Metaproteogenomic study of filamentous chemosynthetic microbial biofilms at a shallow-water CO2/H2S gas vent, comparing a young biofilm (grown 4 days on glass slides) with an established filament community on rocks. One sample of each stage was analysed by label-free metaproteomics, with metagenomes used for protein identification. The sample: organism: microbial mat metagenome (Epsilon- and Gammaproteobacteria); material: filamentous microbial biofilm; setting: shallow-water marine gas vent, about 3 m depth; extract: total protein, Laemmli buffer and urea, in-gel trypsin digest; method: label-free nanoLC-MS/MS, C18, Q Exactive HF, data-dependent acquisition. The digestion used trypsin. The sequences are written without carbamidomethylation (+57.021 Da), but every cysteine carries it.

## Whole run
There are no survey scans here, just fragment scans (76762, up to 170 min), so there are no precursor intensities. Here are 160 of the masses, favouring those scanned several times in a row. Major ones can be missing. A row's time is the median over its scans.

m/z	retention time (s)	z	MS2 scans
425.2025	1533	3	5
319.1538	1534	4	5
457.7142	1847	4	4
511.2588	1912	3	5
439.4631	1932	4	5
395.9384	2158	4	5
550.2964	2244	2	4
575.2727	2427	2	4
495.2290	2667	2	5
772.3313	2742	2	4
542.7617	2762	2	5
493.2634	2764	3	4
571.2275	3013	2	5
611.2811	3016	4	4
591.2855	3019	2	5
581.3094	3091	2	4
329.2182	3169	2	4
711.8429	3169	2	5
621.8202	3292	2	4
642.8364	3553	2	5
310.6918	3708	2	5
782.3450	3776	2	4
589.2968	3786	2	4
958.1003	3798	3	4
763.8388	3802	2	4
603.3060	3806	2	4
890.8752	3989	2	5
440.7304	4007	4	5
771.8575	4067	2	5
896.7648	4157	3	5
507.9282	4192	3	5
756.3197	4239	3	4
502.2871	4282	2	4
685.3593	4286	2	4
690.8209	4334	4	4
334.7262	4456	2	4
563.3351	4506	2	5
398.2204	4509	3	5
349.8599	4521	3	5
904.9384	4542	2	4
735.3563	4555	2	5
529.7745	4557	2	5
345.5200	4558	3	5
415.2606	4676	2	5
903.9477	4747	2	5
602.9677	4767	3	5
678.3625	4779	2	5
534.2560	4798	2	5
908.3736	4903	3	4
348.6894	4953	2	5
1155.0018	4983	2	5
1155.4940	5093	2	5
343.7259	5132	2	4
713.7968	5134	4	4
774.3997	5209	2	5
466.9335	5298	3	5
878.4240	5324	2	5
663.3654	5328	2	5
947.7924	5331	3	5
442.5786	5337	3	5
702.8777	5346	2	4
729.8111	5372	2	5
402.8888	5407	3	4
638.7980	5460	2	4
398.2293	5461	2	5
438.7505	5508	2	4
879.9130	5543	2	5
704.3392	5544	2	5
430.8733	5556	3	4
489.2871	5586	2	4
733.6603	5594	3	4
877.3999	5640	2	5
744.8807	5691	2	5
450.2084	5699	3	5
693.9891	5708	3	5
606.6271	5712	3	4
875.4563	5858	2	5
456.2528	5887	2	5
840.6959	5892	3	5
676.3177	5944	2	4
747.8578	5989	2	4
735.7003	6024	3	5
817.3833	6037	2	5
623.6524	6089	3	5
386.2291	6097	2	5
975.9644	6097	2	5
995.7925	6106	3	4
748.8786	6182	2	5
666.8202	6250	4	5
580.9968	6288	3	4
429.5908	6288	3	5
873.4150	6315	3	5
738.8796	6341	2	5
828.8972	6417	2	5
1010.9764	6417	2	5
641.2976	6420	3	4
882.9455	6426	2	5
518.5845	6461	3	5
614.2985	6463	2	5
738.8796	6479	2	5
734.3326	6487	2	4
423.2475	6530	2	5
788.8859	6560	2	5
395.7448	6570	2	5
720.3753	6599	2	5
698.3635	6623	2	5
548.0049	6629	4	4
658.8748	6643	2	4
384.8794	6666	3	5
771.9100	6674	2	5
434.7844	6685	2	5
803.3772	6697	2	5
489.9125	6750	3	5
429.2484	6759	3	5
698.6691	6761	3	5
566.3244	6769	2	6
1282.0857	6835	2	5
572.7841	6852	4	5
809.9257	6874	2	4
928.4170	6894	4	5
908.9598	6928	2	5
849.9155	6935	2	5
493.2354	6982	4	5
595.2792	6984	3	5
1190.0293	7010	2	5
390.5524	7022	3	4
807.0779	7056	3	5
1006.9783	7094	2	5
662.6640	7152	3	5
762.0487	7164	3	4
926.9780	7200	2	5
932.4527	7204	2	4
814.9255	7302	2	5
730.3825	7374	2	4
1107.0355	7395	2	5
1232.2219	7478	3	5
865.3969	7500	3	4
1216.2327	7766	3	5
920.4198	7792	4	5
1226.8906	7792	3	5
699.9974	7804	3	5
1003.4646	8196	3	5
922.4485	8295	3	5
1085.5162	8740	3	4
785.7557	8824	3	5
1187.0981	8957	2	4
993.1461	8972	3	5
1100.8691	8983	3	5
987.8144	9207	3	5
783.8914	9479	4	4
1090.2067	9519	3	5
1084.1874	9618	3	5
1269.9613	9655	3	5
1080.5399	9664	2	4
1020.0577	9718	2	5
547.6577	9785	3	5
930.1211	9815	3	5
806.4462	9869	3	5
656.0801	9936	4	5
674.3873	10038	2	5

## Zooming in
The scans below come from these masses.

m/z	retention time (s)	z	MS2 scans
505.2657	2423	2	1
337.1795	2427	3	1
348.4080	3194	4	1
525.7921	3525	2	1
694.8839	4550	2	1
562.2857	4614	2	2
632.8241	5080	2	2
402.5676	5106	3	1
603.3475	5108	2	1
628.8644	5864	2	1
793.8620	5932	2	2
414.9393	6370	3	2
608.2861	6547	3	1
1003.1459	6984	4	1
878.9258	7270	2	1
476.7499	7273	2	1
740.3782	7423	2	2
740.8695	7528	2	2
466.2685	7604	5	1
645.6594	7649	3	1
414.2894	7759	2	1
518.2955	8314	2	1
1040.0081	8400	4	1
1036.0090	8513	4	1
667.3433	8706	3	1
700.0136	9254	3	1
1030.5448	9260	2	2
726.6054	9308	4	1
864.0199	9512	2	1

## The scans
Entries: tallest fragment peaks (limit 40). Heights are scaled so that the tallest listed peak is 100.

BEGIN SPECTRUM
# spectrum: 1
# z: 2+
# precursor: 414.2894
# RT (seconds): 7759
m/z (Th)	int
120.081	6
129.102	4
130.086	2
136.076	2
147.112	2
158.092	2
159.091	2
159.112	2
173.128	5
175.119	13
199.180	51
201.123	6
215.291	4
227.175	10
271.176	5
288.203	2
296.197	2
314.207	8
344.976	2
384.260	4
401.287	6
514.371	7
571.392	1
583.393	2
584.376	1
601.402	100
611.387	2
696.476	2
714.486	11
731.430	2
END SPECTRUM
Possible peptides:
* IISILLR [fairly confident]
Peaks accounted for:
175.119: y1+
288.203: y2+
401.287: y3+
514.371: y4+
601.402: y5+
714.486: y6+
227.175: b2+
314.207: b3+
158.092: y1-NH3+
271.176: y2-NH3+
384.260: y3-NH3+
583.393: y5-H2O+
584.376: y5-NH3+
696.476: y6-H2O+
296.197: b3-H2O+
199.180: a2+
173.128: internal IS-CO
201.123: internal IS

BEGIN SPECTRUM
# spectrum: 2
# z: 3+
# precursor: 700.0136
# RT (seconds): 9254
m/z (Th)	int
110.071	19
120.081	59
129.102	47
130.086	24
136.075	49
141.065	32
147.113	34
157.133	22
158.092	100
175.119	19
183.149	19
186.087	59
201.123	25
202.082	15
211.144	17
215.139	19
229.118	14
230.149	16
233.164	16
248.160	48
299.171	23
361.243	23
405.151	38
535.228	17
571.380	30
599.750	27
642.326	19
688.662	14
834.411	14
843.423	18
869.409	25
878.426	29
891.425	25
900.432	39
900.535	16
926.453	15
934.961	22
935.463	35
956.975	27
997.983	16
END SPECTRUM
Possible peptides:
* NALDELDFLEVETPIITK plus a calcium ion in place of two protons (+37.947 Da), site not determined [tentative]
Peaks accounted for:
147.113: y1+
248.160: y2+
361.243: y3+
571.380: y5+
900.535: y8+
900.432: y15++
956.975: y16++
186.087: b2+
299.171: b3+
129.102: y1-H2O+
130.086: y1-NH3+
230.149: y2-H2O+
834.411: y14-NH3++
891.425: y15-H2O++
158.092: a2+
183.149: internal PI-CO
201.123: internal LD-CO
211.144: internal PI
215.139: internal IT
229.118: internal LD
120.081: imm(F)

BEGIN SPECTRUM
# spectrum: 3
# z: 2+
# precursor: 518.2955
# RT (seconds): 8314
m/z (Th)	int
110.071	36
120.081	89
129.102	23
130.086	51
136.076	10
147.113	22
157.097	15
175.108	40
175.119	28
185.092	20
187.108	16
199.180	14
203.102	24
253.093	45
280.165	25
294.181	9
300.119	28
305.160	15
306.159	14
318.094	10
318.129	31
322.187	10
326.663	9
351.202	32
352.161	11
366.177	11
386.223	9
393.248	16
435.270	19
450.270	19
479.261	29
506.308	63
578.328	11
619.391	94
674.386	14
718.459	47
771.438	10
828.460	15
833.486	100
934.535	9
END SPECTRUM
Possible peptides:
* TTDVLALFR [confident]
Peaks accounted for:
175.119: y1+
322.187: y2+
435.270: y3+
506.308: y4+
619.391: y5+
718.459: y6+
833.486: y7+
934.535: y8+
203.102: b2+
318.129: b3+
305.160: y2-NH3+
185.092: b2-H2O+
300.119: b3-H2O+
175.108: a2+
120.081: imm(F)

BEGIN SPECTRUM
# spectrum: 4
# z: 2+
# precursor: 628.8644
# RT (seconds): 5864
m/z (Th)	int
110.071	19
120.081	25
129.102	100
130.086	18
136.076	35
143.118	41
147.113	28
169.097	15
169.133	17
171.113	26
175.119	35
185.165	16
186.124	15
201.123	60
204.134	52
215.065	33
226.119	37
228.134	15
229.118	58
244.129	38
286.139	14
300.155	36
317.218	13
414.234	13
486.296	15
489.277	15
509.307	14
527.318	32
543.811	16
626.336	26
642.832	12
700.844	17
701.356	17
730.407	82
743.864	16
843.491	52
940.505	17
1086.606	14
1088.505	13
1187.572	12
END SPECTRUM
Possible peptides:
* GLDKLGLENIGK [confident]
Peaks accounted for:
147.113: y1+
204.134: y2+
317.218: y3+
730.407: y7+
843.491: y8+
486.296: y9++
1086.606: y10+
543.811: y10++
171.113: b2+
286.139: b3+
414.234: b4+
527.318: b5+
940.505: b9+
129.102: y1-H2O+
130.086: y1-NH3+
186.124: y2-H2O+
509.307: b5-H2O+
143.118: a2+
300.155: internal GLE

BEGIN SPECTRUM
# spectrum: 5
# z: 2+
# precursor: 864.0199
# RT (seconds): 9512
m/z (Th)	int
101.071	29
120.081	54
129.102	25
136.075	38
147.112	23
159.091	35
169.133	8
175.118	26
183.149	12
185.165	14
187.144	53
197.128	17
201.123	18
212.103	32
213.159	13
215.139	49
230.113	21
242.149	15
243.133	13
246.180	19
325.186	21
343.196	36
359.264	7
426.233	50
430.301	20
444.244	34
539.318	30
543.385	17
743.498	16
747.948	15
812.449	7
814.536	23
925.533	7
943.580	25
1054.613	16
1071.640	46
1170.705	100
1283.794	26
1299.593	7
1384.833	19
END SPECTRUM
Possible peptides:
* TLQTIVQEASLLAIVK [confident]
Peaks accounted for:
147.112: y1+
246.180: y2+
359.264: y3+
430.301: y4+
543.385: y5+
743.498: y7+
814.536: y8+
943.580: y9+
1071.640: y10+
1170.705: y11+
1283.794: y12+
1384.833: y13+
215.139: b2+
343.196: b3+
444.244: b4+
129.102: y1-H2O+
1054.613: y10-NH3+
747.948: y14-H2O++
197.128: b2-H2O+
325.186: b3-H2O+
426.233: b4-H2O+
539.318: b5-H2O+
187.144: a2+
185.165: internal IV-CO
201.123: internal SL
212.103: internal QT-H2O
213.159: internal IV
230.113: internal QT
242.149: internal LQ
101.071: imm(Q)

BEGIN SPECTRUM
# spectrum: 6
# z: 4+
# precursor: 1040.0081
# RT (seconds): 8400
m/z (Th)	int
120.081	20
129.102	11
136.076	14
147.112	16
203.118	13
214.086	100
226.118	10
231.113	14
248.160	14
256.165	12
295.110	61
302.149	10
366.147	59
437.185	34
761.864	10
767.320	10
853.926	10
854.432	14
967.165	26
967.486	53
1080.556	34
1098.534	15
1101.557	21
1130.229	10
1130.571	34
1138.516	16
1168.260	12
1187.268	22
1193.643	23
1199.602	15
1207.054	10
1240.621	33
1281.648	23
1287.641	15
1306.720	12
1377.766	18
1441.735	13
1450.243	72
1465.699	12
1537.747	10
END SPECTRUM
Possible peptides:
* FM(ox)SACGLSSDAVPQLHQTTIYTSHEALLLNYEEALTK as its M+2 isotope [doubtful]
* FMSACGLSSDAVP(ox)QLHQTTIYTSHEALLLNYEEALTK as its M+2 isotope [doubtful]
* FMSACGLSSDAVPQLHQTTIYTSH(ox)EALLLNYEEALTK as its M+2 isotope [doubtful]
* FMSACGLSSDAVPQLH(ox)QTTIYTSHEALLLNYEEALTK as its M+2 isotope [doubtful]
Peaks accounted for, assuming the first:
147.112: y1+
248.160: y2+
967.486: y8+
1080.556: y9+
1193.643: y10+
1306.720: y11+
1377.766: y12+
1287.641: y35+++
295.110: b2+
129.102: y1-H2O+
231.113: b2-CH4SO+
120.081: imm(F)
136.076: imm(Y)

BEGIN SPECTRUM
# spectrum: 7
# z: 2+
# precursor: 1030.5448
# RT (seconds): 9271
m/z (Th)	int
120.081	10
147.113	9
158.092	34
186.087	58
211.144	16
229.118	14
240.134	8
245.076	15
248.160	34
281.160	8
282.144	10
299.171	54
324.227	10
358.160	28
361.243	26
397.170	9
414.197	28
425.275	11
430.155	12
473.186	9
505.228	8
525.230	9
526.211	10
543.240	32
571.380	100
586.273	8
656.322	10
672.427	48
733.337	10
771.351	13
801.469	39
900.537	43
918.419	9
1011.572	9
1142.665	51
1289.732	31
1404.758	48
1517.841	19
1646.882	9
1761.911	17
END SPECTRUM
Possible peptides:
* NALDELDFLEVETPIITK [confident]
Peaks accounted for:
147.113: y1+
248.160: y2+
361.243: y3+
571.380: y5+
672.427: y6+
801.469: y7+
900.537: y8+
1142.665: y10+
1289.732: y11+
1404.758: y12+
1517.841: y13+
1646.882: y14+
1761.911: y15+
186.087: b2+
299.171: b3+
414.197: b4+
543.240: b5+
656.322: b6+
771.351: b7+
918.419: b8+
1011.572: y9-H2O+
281.160: b3-H2O+
282.144: b3-NH3+
397.170: b4-NH3+
525.230: b5-H2O+
526.211: b5-NH3+
158.092: a2+
211.144: internal PI
229.118: internal LD
245.076: internal DE
324.227: internal PII
358.160: internal LDE
425.275: internal TPII
473.186: internal DELD
505.228: internal ELDF
120.081: imm(F)

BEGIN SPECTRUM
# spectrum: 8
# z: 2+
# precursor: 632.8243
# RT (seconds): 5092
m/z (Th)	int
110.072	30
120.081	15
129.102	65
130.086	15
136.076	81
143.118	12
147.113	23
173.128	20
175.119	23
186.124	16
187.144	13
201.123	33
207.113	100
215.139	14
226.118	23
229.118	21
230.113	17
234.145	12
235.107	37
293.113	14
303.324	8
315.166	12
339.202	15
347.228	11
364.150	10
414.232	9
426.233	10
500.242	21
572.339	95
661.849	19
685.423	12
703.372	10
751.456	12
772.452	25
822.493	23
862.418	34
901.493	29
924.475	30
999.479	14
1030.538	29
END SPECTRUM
Possible peptides:
* AYEESLPQLSK [confident]
Peaks accounted for:
147.113: y1+
234.145: y2+
347.228: y3+
572.339: y5+
685.423: y6+
772.452: y7+
901.493: y8+
1030.538: y9+
235.107: b2+
364.150: b3+
129.102: y1-H2O+
130.086: y1-NH3+
207.113: a2+
173.128: internal SL-CO
201.123: internal SL
226.118: internal PQ
293.113: internal YE
339.202: internal LPQ
426.233: internal SLPQ
136.076: imm(Y)

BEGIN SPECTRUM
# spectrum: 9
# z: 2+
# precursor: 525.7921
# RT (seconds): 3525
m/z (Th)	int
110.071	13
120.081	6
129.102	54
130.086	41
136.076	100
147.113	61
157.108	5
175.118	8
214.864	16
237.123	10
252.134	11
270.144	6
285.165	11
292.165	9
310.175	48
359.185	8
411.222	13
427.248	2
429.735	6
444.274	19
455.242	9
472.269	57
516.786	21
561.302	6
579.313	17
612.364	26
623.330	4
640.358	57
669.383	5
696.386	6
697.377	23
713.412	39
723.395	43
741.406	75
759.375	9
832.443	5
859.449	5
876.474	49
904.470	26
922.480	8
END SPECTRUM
Possible peptides:
* RMAIPATYK [confident]
Peaks accounted for:
147.113: y1+
310.175: y2+
411.222: y3+
579.313: y5+
359.185: b3+
472.269: b4+
285.165: b5++
640.358: b6+
741.406: b7+
904.470: b8+
129.102: y1-H2O+
130.086: y1-NH3+
292.165: y2-H2O+
561.302: y5-H2O+
455.242: b4-NH3+
623.330: b6-NH3+
723.395: b7-H2O+
444.274: a4+
612.364: a6+
713.412: a7+
876.474: a8+
516.786: precursor-H2O++
252.134: internal PAT-H2O
270.144: internal PAT
136.076: imm(Y)

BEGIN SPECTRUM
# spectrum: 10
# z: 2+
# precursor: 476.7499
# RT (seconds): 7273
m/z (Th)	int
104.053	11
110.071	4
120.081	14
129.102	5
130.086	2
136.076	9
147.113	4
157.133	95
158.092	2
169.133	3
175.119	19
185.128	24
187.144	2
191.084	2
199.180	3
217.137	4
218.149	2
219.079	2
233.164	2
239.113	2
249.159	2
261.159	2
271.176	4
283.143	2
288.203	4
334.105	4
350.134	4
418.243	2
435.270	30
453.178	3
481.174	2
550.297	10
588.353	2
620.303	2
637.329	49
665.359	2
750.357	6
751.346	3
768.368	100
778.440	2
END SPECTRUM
Possible peptides:
* AIMSDFLR [confident]
Peaks accounted for:
175.119: y1+
288.203: y2+
435.270: y3+
550.297: y4+
637.329: y5+
768.368: y6+
185.128: b2+
158.092: y1-NH3+
271.176: y2-NH3+
418.243: y3-NH3+
620.303: y5-NH3+
750.357: y6-H2O+
751.346: y6-NH3+
157.133: a2+
191.084: internal MS-CO
219.079: internal MS
233.164: internal FL-CO
261.159: internal FL
334.105: internal MSD
350.134: internal SDF
481.174: internal MSDF
104.053: imm(M)
120.081: imm(F)

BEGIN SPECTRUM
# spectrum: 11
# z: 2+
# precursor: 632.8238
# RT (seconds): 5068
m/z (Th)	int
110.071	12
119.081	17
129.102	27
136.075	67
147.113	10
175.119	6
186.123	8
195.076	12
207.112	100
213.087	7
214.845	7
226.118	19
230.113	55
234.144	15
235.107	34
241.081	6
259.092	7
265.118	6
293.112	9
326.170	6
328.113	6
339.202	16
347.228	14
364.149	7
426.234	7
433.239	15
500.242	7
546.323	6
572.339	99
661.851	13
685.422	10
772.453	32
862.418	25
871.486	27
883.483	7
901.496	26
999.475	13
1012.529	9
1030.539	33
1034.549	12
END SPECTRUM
Same precursor as scan 8 and at about the same time. Recurring here: that scan's y1+, y2+, y3+, y5+, y6+, y7+, y8+ and y9+.
Possible peptides:
* AYEESLPQLSK [confident]
Peaks accounted for:
147.113: y1+
234.144: y2+
347.228: y3+
572.339: y5+
685.422: y6+
772.453: y7+
901.496: y8+
1030.539: y9+
235.107: b2+
364.149: b3+
129.102: y1-H2O+
883.483: y8-H2O+
1012.529: y9-H2O+
207.112: a2+
226.118: internal PQ
241.081: internal EE-H2O
259.092: internal EE
265.118: internal YE-CO
293.112: internal YE
339.202: internal LPQ
426.234: internal SLPQ
136.075: imm(Y)

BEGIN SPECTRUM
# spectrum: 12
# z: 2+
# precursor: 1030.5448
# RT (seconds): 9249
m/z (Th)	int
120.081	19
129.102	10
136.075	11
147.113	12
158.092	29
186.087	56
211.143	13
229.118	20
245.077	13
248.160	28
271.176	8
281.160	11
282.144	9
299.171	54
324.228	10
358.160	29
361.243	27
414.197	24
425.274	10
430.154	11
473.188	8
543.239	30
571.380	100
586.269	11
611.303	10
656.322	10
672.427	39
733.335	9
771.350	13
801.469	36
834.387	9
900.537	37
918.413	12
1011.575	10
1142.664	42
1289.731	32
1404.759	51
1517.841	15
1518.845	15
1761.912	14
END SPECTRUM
Same precursor as scan 7 and at about the same time. The peaks in common include scan 7's y6+, y7+, y8+, y10+, y11+, y12+, y13+ and y15+.
Possible peptides:
* NALDELDFLEVETPIITK [confident]
Peaks accounted for:
147.113: y1+
248.160: y2+
361.243: y3+
571.380: y5+
672.427: y6+
801.469: y7+
900.537: y8+
1142.664: y10+
1289.731: y11+
1404.759: y12+
1517.841: y13+
1761.912: y15+
186.087: b2+
299.171: b3+
414.197: b4+
543.239: b5+
656.322: b6+
771.350: b7+
918.413: b8+
129.102: y1-H2O+
1011.575: y9-H2O+
281.160: b3-H2O+
282.144: b3-NH3+
158.092: a2+
271.176: a3+
211.143: internal PI
229.118: internal LD
245.077: internal DE
324.228: internal PII
358.160: internal LDE
425.274: internal TPII
473.188: internal DELD
120.081: imm(F)
1518.845: y13+ iso1

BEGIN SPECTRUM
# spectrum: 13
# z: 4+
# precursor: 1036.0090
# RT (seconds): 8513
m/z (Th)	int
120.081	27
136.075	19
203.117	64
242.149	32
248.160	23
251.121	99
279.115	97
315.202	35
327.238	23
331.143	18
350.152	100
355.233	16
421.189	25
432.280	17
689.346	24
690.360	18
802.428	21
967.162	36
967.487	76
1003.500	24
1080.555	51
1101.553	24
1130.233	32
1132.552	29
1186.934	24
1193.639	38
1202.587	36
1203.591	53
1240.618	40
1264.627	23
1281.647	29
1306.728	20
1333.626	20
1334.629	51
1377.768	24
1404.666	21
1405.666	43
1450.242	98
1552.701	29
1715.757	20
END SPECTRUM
Possible peptides:
* FMSACGLSSDAVPQLHQTTIYTSHEALLLNYEEALTK as its M+2 isotope [fairly confident]
Peaks accounted for:
248.160: y2+
432.280: y4+
690.360: y6+
1080.555: y9+
1193.639: y10+
1306.728: y11+
1377.768: y12+
279.115: b2+
251.121: a2+
331.143: internal CGL
120.081: imm(F)
136.075: imm(Y)

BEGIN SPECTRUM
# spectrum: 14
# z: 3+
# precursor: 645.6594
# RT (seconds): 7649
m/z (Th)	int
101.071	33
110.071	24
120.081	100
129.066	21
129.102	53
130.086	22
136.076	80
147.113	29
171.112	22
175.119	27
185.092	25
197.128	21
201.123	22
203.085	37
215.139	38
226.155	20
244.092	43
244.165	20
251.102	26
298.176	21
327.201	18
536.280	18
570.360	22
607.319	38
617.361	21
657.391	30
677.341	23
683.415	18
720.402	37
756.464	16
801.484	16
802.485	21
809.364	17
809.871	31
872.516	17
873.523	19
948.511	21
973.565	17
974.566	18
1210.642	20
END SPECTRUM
Possible peptides:
* GDKDMIQAQDILANQFK [fairly confident]
Peaks accounted for:
147.113: y1+
536.280: y4+
607.319: y5+
720.402: y6+
948.511: y8+
129.102: y1-H2O+
130.086: y1-NH3+
101.071: imm(Q)
120.081: imm(F)

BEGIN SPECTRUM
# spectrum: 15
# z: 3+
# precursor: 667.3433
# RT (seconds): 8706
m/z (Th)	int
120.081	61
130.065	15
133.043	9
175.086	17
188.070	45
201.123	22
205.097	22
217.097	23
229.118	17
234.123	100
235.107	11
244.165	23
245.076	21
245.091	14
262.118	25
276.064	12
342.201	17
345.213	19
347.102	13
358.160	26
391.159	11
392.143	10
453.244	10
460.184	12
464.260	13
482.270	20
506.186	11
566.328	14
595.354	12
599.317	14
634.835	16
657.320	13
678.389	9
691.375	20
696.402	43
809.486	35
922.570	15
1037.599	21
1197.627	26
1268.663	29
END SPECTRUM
Possible peptides:
* NFEDILACDIITIHTPK [confident]
Peaks accounted for:
244.165: y2+
345.213: y3+
482.270: y4+
595.354: y5+
696.402: y6+
809.486: y7+
922.570: y8+
1037.599: y9+
1197.627: y10+
599.317: y10++
1268.663: y11+
634.835: y11++
691.375: y12++
262.118: b2+
391.159: b3+
506.186: b4+
464.260: y4-H2O+
678.389: y6-H2O+
245.091: b2-NH3+
234.123: a2+
201.123: internal DI-CO
229.118: internal DI
245.076: internal ED
276.064: internal CD
342.201: internal DIL
347.102: internal ACD
358.160: internal EDI
392.143: internal FED
453.244: internal TIHT
460.184: internal LACD
120.081: imm(F)
133.043: imm(C(cam))

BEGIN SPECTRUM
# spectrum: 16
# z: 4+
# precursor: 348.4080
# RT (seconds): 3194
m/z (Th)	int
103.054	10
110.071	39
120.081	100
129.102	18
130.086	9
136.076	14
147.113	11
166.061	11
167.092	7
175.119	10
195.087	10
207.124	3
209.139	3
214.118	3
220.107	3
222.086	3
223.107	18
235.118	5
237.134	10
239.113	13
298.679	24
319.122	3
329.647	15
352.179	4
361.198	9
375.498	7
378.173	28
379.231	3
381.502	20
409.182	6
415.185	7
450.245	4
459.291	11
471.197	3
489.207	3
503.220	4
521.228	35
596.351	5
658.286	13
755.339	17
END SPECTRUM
Possible peptides:
* FTHSYPHCWR [confident]
Peaks accounted for:
175.119: y1+
361.198: y2+
521.228: y3+
658.286: y4+
329.647: y4++
755.339: y5+
378.173: y5++
503.220: y7++
381.502: y8+++
415.185: y9+++
207.124: internal PH-CO
235.118: internal PH
239.113: internal TH
489.207: internal THSY
110.071: imm(H)
120.081: imm(F)
136.076: imm(Y)

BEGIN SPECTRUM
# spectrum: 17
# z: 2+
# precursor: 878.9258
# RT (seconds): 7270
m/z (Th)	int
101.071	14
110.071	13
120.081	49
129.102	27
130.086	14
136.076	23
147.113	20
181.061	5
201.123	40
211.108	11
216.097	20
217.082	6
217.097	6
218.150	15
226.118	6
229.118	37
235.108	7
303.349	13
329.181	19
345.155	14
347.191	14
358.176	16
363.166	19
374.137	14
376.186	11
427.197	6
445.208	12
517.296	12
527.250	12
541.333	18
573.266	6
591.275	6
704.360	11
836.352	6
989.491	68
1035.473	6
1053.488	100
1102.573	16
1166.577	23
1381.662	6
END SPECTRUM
Possible peptides:
* EVFSQLPM(ox)EYAVEAK [confident]
Peaks accounted for:
147.113: y1+
218.150: y2+
347.191: y3+
517.296: y5+
1053.488: y9+
527.250: y9++
1166.577: y10+
1381.662: y12+
229.118: b2+
376.186: b3+
591.275: b5+
704.360: b6+
129.102: y1-H2O+
130.086: y1-NH3+
329.181: y3-H2O+
989.491: y9-CH4SO+
1035.473: y9-H2O+
1102.573: y10-CH4SO+
211.108: b2-H2O+
358.176: b3-H2O+
445.208: b4-H2O+
573.266: b5-H2O+
201.123: a2+
216.097: internal SQ
217.097: internal FS-H2O
235.108: internal FS
345.155: internal FSQ-H2O
363.166: internal FSQ
374.137: internal PM(ox)E
101.071: imm(Q)
120.081: imm(F)
136.076: imm(Y)

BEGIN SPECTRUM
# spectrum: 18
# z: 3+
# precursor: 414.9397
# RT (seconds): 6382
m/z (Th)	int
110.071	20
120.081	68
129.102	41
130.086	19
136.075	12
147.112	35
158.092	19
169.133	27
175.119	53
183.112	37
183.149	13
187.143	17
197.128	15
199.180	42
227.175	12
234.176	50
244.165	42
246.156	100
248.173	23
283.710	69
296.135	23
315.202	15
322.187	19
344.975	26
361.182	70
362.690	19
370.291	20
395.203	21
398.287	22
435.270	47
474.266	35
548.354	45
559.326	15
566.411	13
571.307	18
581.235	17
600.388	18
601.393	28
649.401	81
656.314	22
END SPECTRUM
Possible peptides:
* RKIPVTILFR [confident]
Peaks accounted for:
175.119: y1+
322.187: y2+
435.270: y3+
548.354: y4+
649.401: y5+
398.287: b3+
248.173: b4++
158.092: y1-NH3+
370.291: a3+
120.081: imm(F)

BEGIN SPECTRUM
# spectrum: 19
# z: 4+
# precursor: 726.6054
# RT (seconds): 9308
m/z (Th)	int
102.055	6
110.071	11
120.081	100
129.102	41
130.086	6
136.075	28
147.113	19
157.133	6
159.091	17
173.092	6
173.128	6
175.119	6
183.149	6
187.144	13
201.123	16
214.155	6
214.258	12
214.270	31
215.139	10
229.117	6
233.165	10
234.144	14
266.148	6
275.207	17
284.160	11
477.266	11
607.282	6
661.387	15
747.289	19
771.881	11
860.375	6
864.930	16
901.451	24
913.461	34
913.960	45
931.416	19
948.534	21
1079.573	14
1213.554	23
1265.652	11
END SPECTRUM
Possible peptides:
* NENKINM(ox)AFPSVYNWMSSLAISDKK [fairly confident]
Peaks accounted for:
147.113: y1+
275.207: y2+
477.266: y4+
661.387: y6+
948.534: y9+
1079.573: y10+
1265.652: y11+
771.881: y13++
864.930: y15++
913.461: y16++
129.102: y1-H2O+
130.086: y1-NH3+
173.128: internal SL-CO
201.123: internal SL
266.148: internal PSV-H2O
284.160: internal PSV
102.055: imm(E)
120.081: imm(F)
136.075: imm(Y)
159.091: imm(W)
913.960: y16++ iso1

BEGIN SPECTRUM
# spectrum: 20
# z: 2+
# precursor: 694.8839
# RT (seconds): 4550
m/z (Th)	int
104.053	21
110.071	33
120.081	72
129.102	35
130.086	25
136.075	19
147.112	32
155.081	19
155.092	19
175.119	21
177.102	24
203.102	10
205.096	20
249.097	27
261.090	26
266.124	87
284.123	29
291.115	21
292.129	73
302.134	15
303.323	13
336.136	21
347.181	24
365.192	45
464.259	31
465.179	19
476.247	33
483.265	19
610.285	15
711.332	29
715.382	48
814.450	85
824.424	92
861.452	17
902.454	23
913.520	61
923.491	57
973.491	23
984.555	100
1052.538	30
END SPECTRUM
Possible peptides:
* SGFIAVVGRPNSGK [fairly confident]
Peaks accounted for:
147.112: y1+
715.382: y7+
814.450: y8+
913.520: y9+
292.129: b3+
476.247: b5+
984.555: b10+
129.102: y1-H2O+
130.086: y1-NH3+
120.081: imm(F)

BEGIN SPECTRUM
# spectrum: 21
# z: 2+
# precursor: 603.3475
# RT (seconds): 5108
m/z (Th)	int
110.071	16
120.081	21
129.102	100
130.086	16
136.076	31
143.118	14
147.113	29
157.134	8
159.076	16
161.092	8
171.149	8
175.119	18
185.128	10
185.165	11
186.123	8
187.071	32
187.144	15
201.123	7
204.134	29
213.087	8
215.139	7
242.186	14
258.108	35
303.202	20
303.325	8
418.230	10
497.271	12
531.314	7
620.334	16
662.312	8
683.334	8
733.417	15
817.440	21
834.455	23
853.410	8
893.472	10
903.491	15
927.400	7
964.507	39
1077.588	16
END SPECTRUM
Possible peptides:
* KLFGTQIDVGK [confident]
Peaks accounted for:
147.113: y1+
204.134: y2+
303.202: y3+
418.230: y4+
531.314: y5+
817.440: y8+
964.507: y9+
1077.588: y10+
242.186: b2+
903.491: b8+
129.102: y1-H2O+
130.086: y1-NH3+
186.123: y2-H2O+
120.081: imm(F)

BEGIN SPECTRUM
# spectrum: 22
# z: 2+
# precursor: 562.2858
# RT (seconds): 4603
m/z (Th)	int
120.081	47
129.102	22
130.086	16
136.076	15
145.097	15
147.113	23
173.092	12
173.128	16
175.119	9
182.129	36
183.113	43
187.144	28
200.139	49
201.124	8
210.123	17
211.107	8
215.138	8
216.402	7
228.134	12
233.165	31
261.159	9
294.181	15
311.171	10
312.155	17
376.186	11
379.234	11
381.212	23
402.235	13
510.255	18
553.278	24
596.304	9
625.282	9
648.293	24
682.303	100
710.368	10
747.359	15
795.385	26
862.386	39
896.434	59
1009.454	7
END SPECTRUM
Possible peptides:
* QVTIGDESFK [confident]
Peaks accounted for:
147.113: y1+
294.181: y2+
381.212: y3+
510.255: y4+
625.282: y5+
682.303: y6+
795.385: y7+
896.434: y8+
228.134: b2+
129.102: y1-H2O+
130.086: y1-NH3+
210.123: b2-H2O+
211.107: b2-NH3+
311.171: b3-H2O+
312.155: b3-NH3+
596.304: b6-H2O+
200.139: a2+
553.278: precursor-H2O++
173.128: internal VT-CO
183.113: internal VT-H2O
187.144: internal TI-CO
201.124: internal VT
215.138: internal TI
120.081: imm(F)

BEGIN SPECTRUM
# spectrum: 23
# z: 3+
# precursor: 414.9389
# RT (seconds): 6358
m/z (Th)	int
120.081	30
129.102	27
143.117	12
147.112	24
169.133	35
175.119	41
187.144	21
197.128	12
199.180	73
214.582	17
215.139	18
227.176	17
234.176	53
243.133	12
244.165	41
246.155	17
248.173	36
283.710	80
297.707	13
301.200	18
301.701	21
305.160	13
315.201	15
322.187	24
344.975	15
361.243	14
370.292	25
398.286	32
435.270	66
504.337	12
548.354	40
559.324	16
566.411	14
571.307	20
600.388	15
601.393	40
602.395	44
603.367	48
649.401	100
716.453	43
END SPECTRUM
The same precursor as scan 18 and at about the same time. Recurring here: scan 18's b3+, b4++, y1+, y2+, y3+, y4+ and y5+.
Possible peptides:
* RKIPVTILFR [confident]
Peaks accounted for:
175.119: y1+
322.187: y2+
435.270: y3+
548.354: y4+
649.401: y5+
398.286: b3+
248.173: b4++
297.707: b5++
305.160: y2-NH3+
370.292: a3+
120.081: imm(F)

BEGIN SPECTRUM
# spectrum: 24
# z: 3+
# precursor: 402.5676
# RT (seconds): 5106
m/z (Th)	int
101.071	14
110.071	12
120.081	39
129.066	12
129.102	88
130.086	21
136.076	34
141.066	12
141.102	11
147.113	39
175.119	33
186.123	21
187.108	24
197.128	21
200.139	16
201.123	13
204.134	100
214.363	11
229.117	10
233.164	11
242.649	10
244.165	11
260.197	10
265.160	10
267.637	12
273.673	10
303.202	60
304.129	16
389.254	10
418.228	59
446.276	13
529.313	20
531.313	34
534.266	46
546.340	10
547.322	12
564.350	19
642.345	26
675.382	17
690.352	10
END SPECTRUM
Same neutral mass as scan 21, at another charge and at about the same time. Recurring here: scan 21's y1+, y2+, y3+, y4+ and y5+.
Possible peptides:
* KLFGTQIDVGK [confident]
Peaks accounted for:
147.113: y1+
204.134: y2+
303.202: y3+
418.228: y4+
531.313: y5+
389.254: b3+
446.276: b4+
547.322: b5+
675.382: b6+
129.102: y1-H2O+
130.086: y1-NH3+
187.108: y2-NH3+
642.345: y6-NH3+
186.123: b3-H2O++
529.313: b5-H2O+
265.160: b5-H2O++
201.123: internal ID-CO
229.117: internal ID
101.071: imm(Q)
120.081: imm(F)

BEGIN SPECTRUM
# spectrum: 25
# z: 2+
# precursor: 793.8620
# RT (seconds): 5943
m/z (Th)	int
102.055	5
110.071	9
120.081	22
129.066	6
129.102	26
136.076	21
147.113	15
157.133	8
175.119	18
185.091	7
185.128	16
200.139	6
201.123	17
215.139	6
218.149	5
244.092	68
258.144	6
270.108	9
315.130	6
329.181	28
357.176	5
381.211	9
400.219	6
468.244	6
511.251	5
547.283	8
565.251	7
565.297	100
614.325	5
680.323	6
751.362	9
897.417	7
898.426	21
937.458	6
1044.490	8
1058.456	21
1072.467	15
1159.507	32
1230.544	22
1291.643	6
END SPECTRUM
Possible peptides:
* AGDIATCFADPSYAK [confident]
Peaks accounted for:
147.113: y1+
218.149: y2+
381.211: y3+
468.244: y4+
565.297: y5+
680.323: y6+
751.362: y7+
898.426: y8+
1058.456: y9+
1159.507: y10+
1230.544: y11+
129.066: b2+
244.092: b3+
357.176: b4+
129.102: y1-H2O+
200.139: y2-H2O+
201.123: y2-NH3+
547.283: y5-H2O+
511.251: b6-H2O+
329.181: a4+
157.133: internal IA-CO
185.091: internal PS
185.128: internal IA
120.081: imm(F)
136.076: imm(Y)

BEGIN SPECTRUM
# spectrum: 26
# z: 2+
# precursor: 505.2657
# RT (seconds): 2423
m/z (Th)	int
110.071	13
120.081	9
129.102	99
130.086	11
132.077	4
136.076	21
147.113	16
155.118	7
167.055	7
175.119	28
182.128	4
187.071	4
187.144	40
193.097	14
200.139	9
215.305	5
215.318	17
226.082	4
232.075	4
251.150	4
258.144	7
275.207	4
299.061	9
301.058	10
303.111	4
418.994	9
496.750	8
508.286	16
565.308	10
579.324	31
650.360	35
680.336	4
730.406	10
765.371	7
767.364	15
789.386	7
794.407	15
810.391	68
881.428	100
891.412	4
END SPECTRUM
Possible peptides:
* KACAAGYIR [confident]
Peaks accounted for:
175.119: y1+
508.286: y4+
579.324: y5+
650.360: y6+
810.391: y7+
881.428: y8+
200.139: b2+
182.128: b2-H2O+
496.750: precursor-NH3++
232.075: internal AC
303.111: internal ACA
136.076: imm(Y)

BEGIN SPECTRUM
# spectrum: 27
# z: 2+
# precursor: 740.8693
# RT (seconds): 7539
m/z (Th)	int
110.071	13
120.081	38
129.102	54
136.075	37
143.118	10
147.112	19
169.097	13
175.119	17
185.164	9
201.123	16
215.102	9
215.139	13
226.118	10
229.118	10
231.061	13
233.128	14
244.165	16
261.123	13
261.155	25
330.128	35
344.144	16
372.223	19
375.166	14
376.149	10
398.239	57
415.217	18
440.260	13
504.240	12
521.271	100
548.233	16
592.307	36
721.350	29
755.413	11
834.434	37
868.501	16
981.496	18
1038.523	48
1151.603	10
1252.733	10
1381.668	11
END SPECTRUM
Possible peptides:
* VN(deam)DLGFIEAPYNK [confident]
Peaks accounted for:
147.112: y1+
261.155: y2+
521.271: y4+
592.307: y5+
721.350: y6+
834.434: y7+
981.496: y8+
1038.523: y9+
1151.603: y10+
1381.668: y12+
215.102: b2+
330.128: b3+
129.102: y1-H2O+
504.240: y4-NH3+
169.097: internal AP
201.123: internal DL-CO
229.118: internal DL
231.061: internal N(deam)D
233.128: internal PY-CO
261.123: internal PY
344.144: internal N(deam)DL
375.166: internal PYN
120.081: imm(F)
136.075: imm(Y)

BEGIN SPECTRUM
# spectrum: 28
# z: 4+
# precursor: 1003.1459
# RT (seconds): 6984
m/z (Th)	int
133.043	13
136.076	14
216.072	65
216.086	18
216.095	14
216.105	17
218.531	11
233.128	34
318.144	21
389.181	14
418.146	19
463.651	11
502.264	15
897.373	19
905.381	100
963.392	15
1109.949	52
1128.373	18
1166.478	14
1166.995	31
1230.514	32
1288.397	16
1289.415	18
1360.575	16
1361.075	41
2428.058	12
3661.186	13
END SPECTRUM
Possible peptides:
* CIGCAGCM(ox)MACPYGAIYMDPESNTADKCTYCAHR as its M+2 isotope [tentative]
* CIGCAGCMM(ox)ACPYGAIYMDPESNTADKCTYCAHR as its M+2 isotope [doubtful]
Peaks accounted for, assuming the first:
905.381: y15++
1109.949: y18++
1166.478: y19++
1230.514: y21++
1360.575: y23++
1128.373: b10+
1288.397: b11+
133.043: a1+
216.095: internal NT
318.144: internal PYG
389.181: internal PYGA
502.264: internal PYGAI
136.076: imm(Y)
1361.075: y23++ iso1

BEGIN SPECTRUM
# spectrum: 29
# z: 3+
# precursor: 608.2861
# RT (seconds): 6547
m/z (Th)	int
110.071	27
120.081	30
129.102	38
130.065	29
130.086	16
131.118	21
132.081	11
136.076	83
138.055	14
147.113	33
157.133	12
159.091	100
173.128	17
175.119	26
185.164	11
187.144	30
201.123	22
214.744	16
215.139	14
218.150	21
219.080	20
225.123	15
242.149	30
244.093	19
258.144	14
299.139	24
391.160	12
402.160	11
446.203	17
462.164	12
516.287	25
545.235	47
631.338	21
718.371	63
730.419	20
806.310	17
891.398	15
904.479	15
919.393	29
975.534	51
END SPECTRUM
Possible peptides: none found

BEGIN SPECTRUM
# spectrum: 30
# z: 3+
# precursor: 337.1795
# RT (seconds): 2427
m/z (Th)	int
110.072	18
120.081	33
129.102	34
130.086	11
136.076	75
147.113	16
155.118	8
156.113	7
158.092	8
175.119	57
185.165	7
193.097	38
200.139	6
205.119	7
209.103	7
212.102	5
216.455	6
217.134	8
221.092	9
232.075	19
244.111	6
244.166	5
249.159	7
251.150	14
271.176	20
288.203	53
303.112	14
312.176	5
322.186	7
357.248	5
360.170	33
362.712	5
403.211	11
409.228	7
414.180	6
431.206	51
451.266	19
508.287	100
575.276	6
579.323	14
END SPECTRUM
Same neutral mass as scan 26, in a different charge state and at about the same time. Shared peaks include that scan's b2+, y1+, y4+ and y5+.
Possible peptides:
* KACAAGYIR [confident]
Peaks accounted for:
175.119: y1+
288.203: y2+
451.266: y3+
508.287: y4+
579.323: y5+
200.139: b2+
360.170: b3+
431.206: b4+
158.092: y1-NH3+
271.176: y2-NH3+
414.180: b4-NH3+
403.211: a4+
193.097: internal GY-CO
221.092: internal GY
232.075: internal AC
303.112: internal ACA
136.076: imm(Y)

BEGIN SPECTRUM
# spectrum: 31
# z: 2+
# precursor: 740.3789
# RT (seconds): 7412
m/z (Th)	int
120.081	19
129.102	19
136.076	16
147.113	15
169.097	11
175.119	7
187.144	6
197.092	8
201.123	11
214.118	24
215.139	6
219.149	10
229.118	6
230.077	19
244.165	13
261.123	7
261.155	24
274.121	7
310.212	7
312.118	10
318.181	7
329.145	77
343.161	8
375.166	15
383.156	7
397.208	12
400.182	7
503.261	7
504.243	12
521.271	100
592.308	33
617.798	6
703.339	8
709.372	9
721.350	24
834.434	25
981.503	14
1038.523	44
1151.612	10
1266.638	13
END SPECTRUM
Compared with scan 27, the neutral mass is about 0.98 Da lighter. The peaks in common include scan 27's y2+, y4+, y5+, y6+, y7+, y8+, y9+ and y10+. Shifted by that mass: scan 27's b2+ to 214.118, b3+ to 329.145.
Possible peptides:
* VNDLGFIEAPYNK [confident]
Peaks accounted for:
147.113: y1+
261.155: y2+
521.271: y4+
592.308: y5+
721.350: y6+
834.434: y7+
981.503: y8+
1038.523: y9+
1151.612: y10+
1266.638: y11+
214.118: b2+
329.145: b3+
129.102: y1-H2O+
503.261: y4-H2O+
504.243: y4-NH3+
703.339: y6-H2O+
197.092: b2-NH3+
312.118: b3-NH3+
169.097: internal AP
201.123: internal DL-CO
229.118: internal DL
230.077: internal ND
261.123: internal PY
318.181: internal LGF
343.161: internal NDL
375.166: internal PYN
400.182: internal NDLG
120.081: imm(F)
136.076: imm(Y)

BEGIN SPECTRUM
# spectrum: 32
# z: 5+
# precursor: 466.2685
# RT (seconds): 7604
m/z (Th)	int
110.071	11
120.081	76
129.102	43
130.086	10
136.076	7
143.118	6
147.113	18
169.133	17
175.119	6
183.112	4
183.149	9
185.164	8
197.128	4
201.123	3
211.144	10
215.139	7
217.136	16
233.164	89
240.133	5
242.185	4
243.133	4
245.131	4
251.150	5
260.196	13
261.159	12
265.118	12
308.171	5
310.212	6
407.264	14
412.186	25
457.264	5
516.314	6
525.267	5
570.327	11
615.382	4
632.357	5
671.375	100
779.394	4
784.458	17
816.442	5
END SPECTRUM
Possible peptides: unknown

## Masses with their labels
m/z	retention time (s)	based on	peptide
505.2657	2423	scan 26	KACAAGYIR
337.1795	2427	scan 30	KACAAGYIR
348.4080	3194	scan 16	FTHSYPHCWR
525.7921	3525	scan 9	RMAIPATYK
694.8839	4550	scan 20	SGFIAVVGRPNSGK
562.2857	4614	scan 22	QVTIGDESFK
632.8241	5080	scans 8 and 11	AYEESLPQLSK
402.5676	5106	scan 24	KLFGTQIDVGK
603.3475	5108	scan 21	KLFGTQIDVGK
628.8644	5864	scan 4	GLDKLGLENIGK
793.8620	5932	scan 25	AGDIATCFADPSYAK
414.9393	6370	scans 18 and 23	RKIPVTILFR
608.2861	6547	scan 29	unknown
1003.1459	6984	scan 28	CIGCAGCM(ox)MACPYGAIYMDPESNTADKCTYCAHR as its M+2 isotope (uncertain)
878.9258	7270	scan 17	EVFSQLPM(ox)EYAVEAK
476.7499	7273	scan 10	AIMSDFLR
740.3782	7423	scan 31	VNDLGFIEAPYNK
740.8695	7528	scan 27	VN(deam)DLGFIEAPYNK
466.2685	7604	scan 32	unknown
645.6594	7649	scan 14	GDKDMIQAQDILANQFK
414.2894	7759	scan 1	IISILLR
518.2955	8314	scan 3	TTDVLALFR
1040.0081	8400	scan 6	FM(ox)SACGLSSDAVPQLHQTTIYTSHEALLLNYEEALTK as its M+2 isotope (only a guess)
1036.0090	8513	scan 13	FMSACGLSSDAVPQLHQTTIYTSHEALLLNYEEALTK as its M+2 isotope
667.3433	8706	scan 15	NFEDILACDIITIHTPK
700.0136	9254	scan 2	NALDELDFLEVETPIITK plus a calcium ion in place of two protons (+37.947 Da), site not determined (only a guess)
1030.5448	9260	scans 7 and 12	NALDELDFLEVETPIITK
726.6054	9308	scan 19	NENKINM(ox)AFPSVYNWMSSLAISDKK
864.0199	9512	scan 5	TLQTIVQEASLLAIVK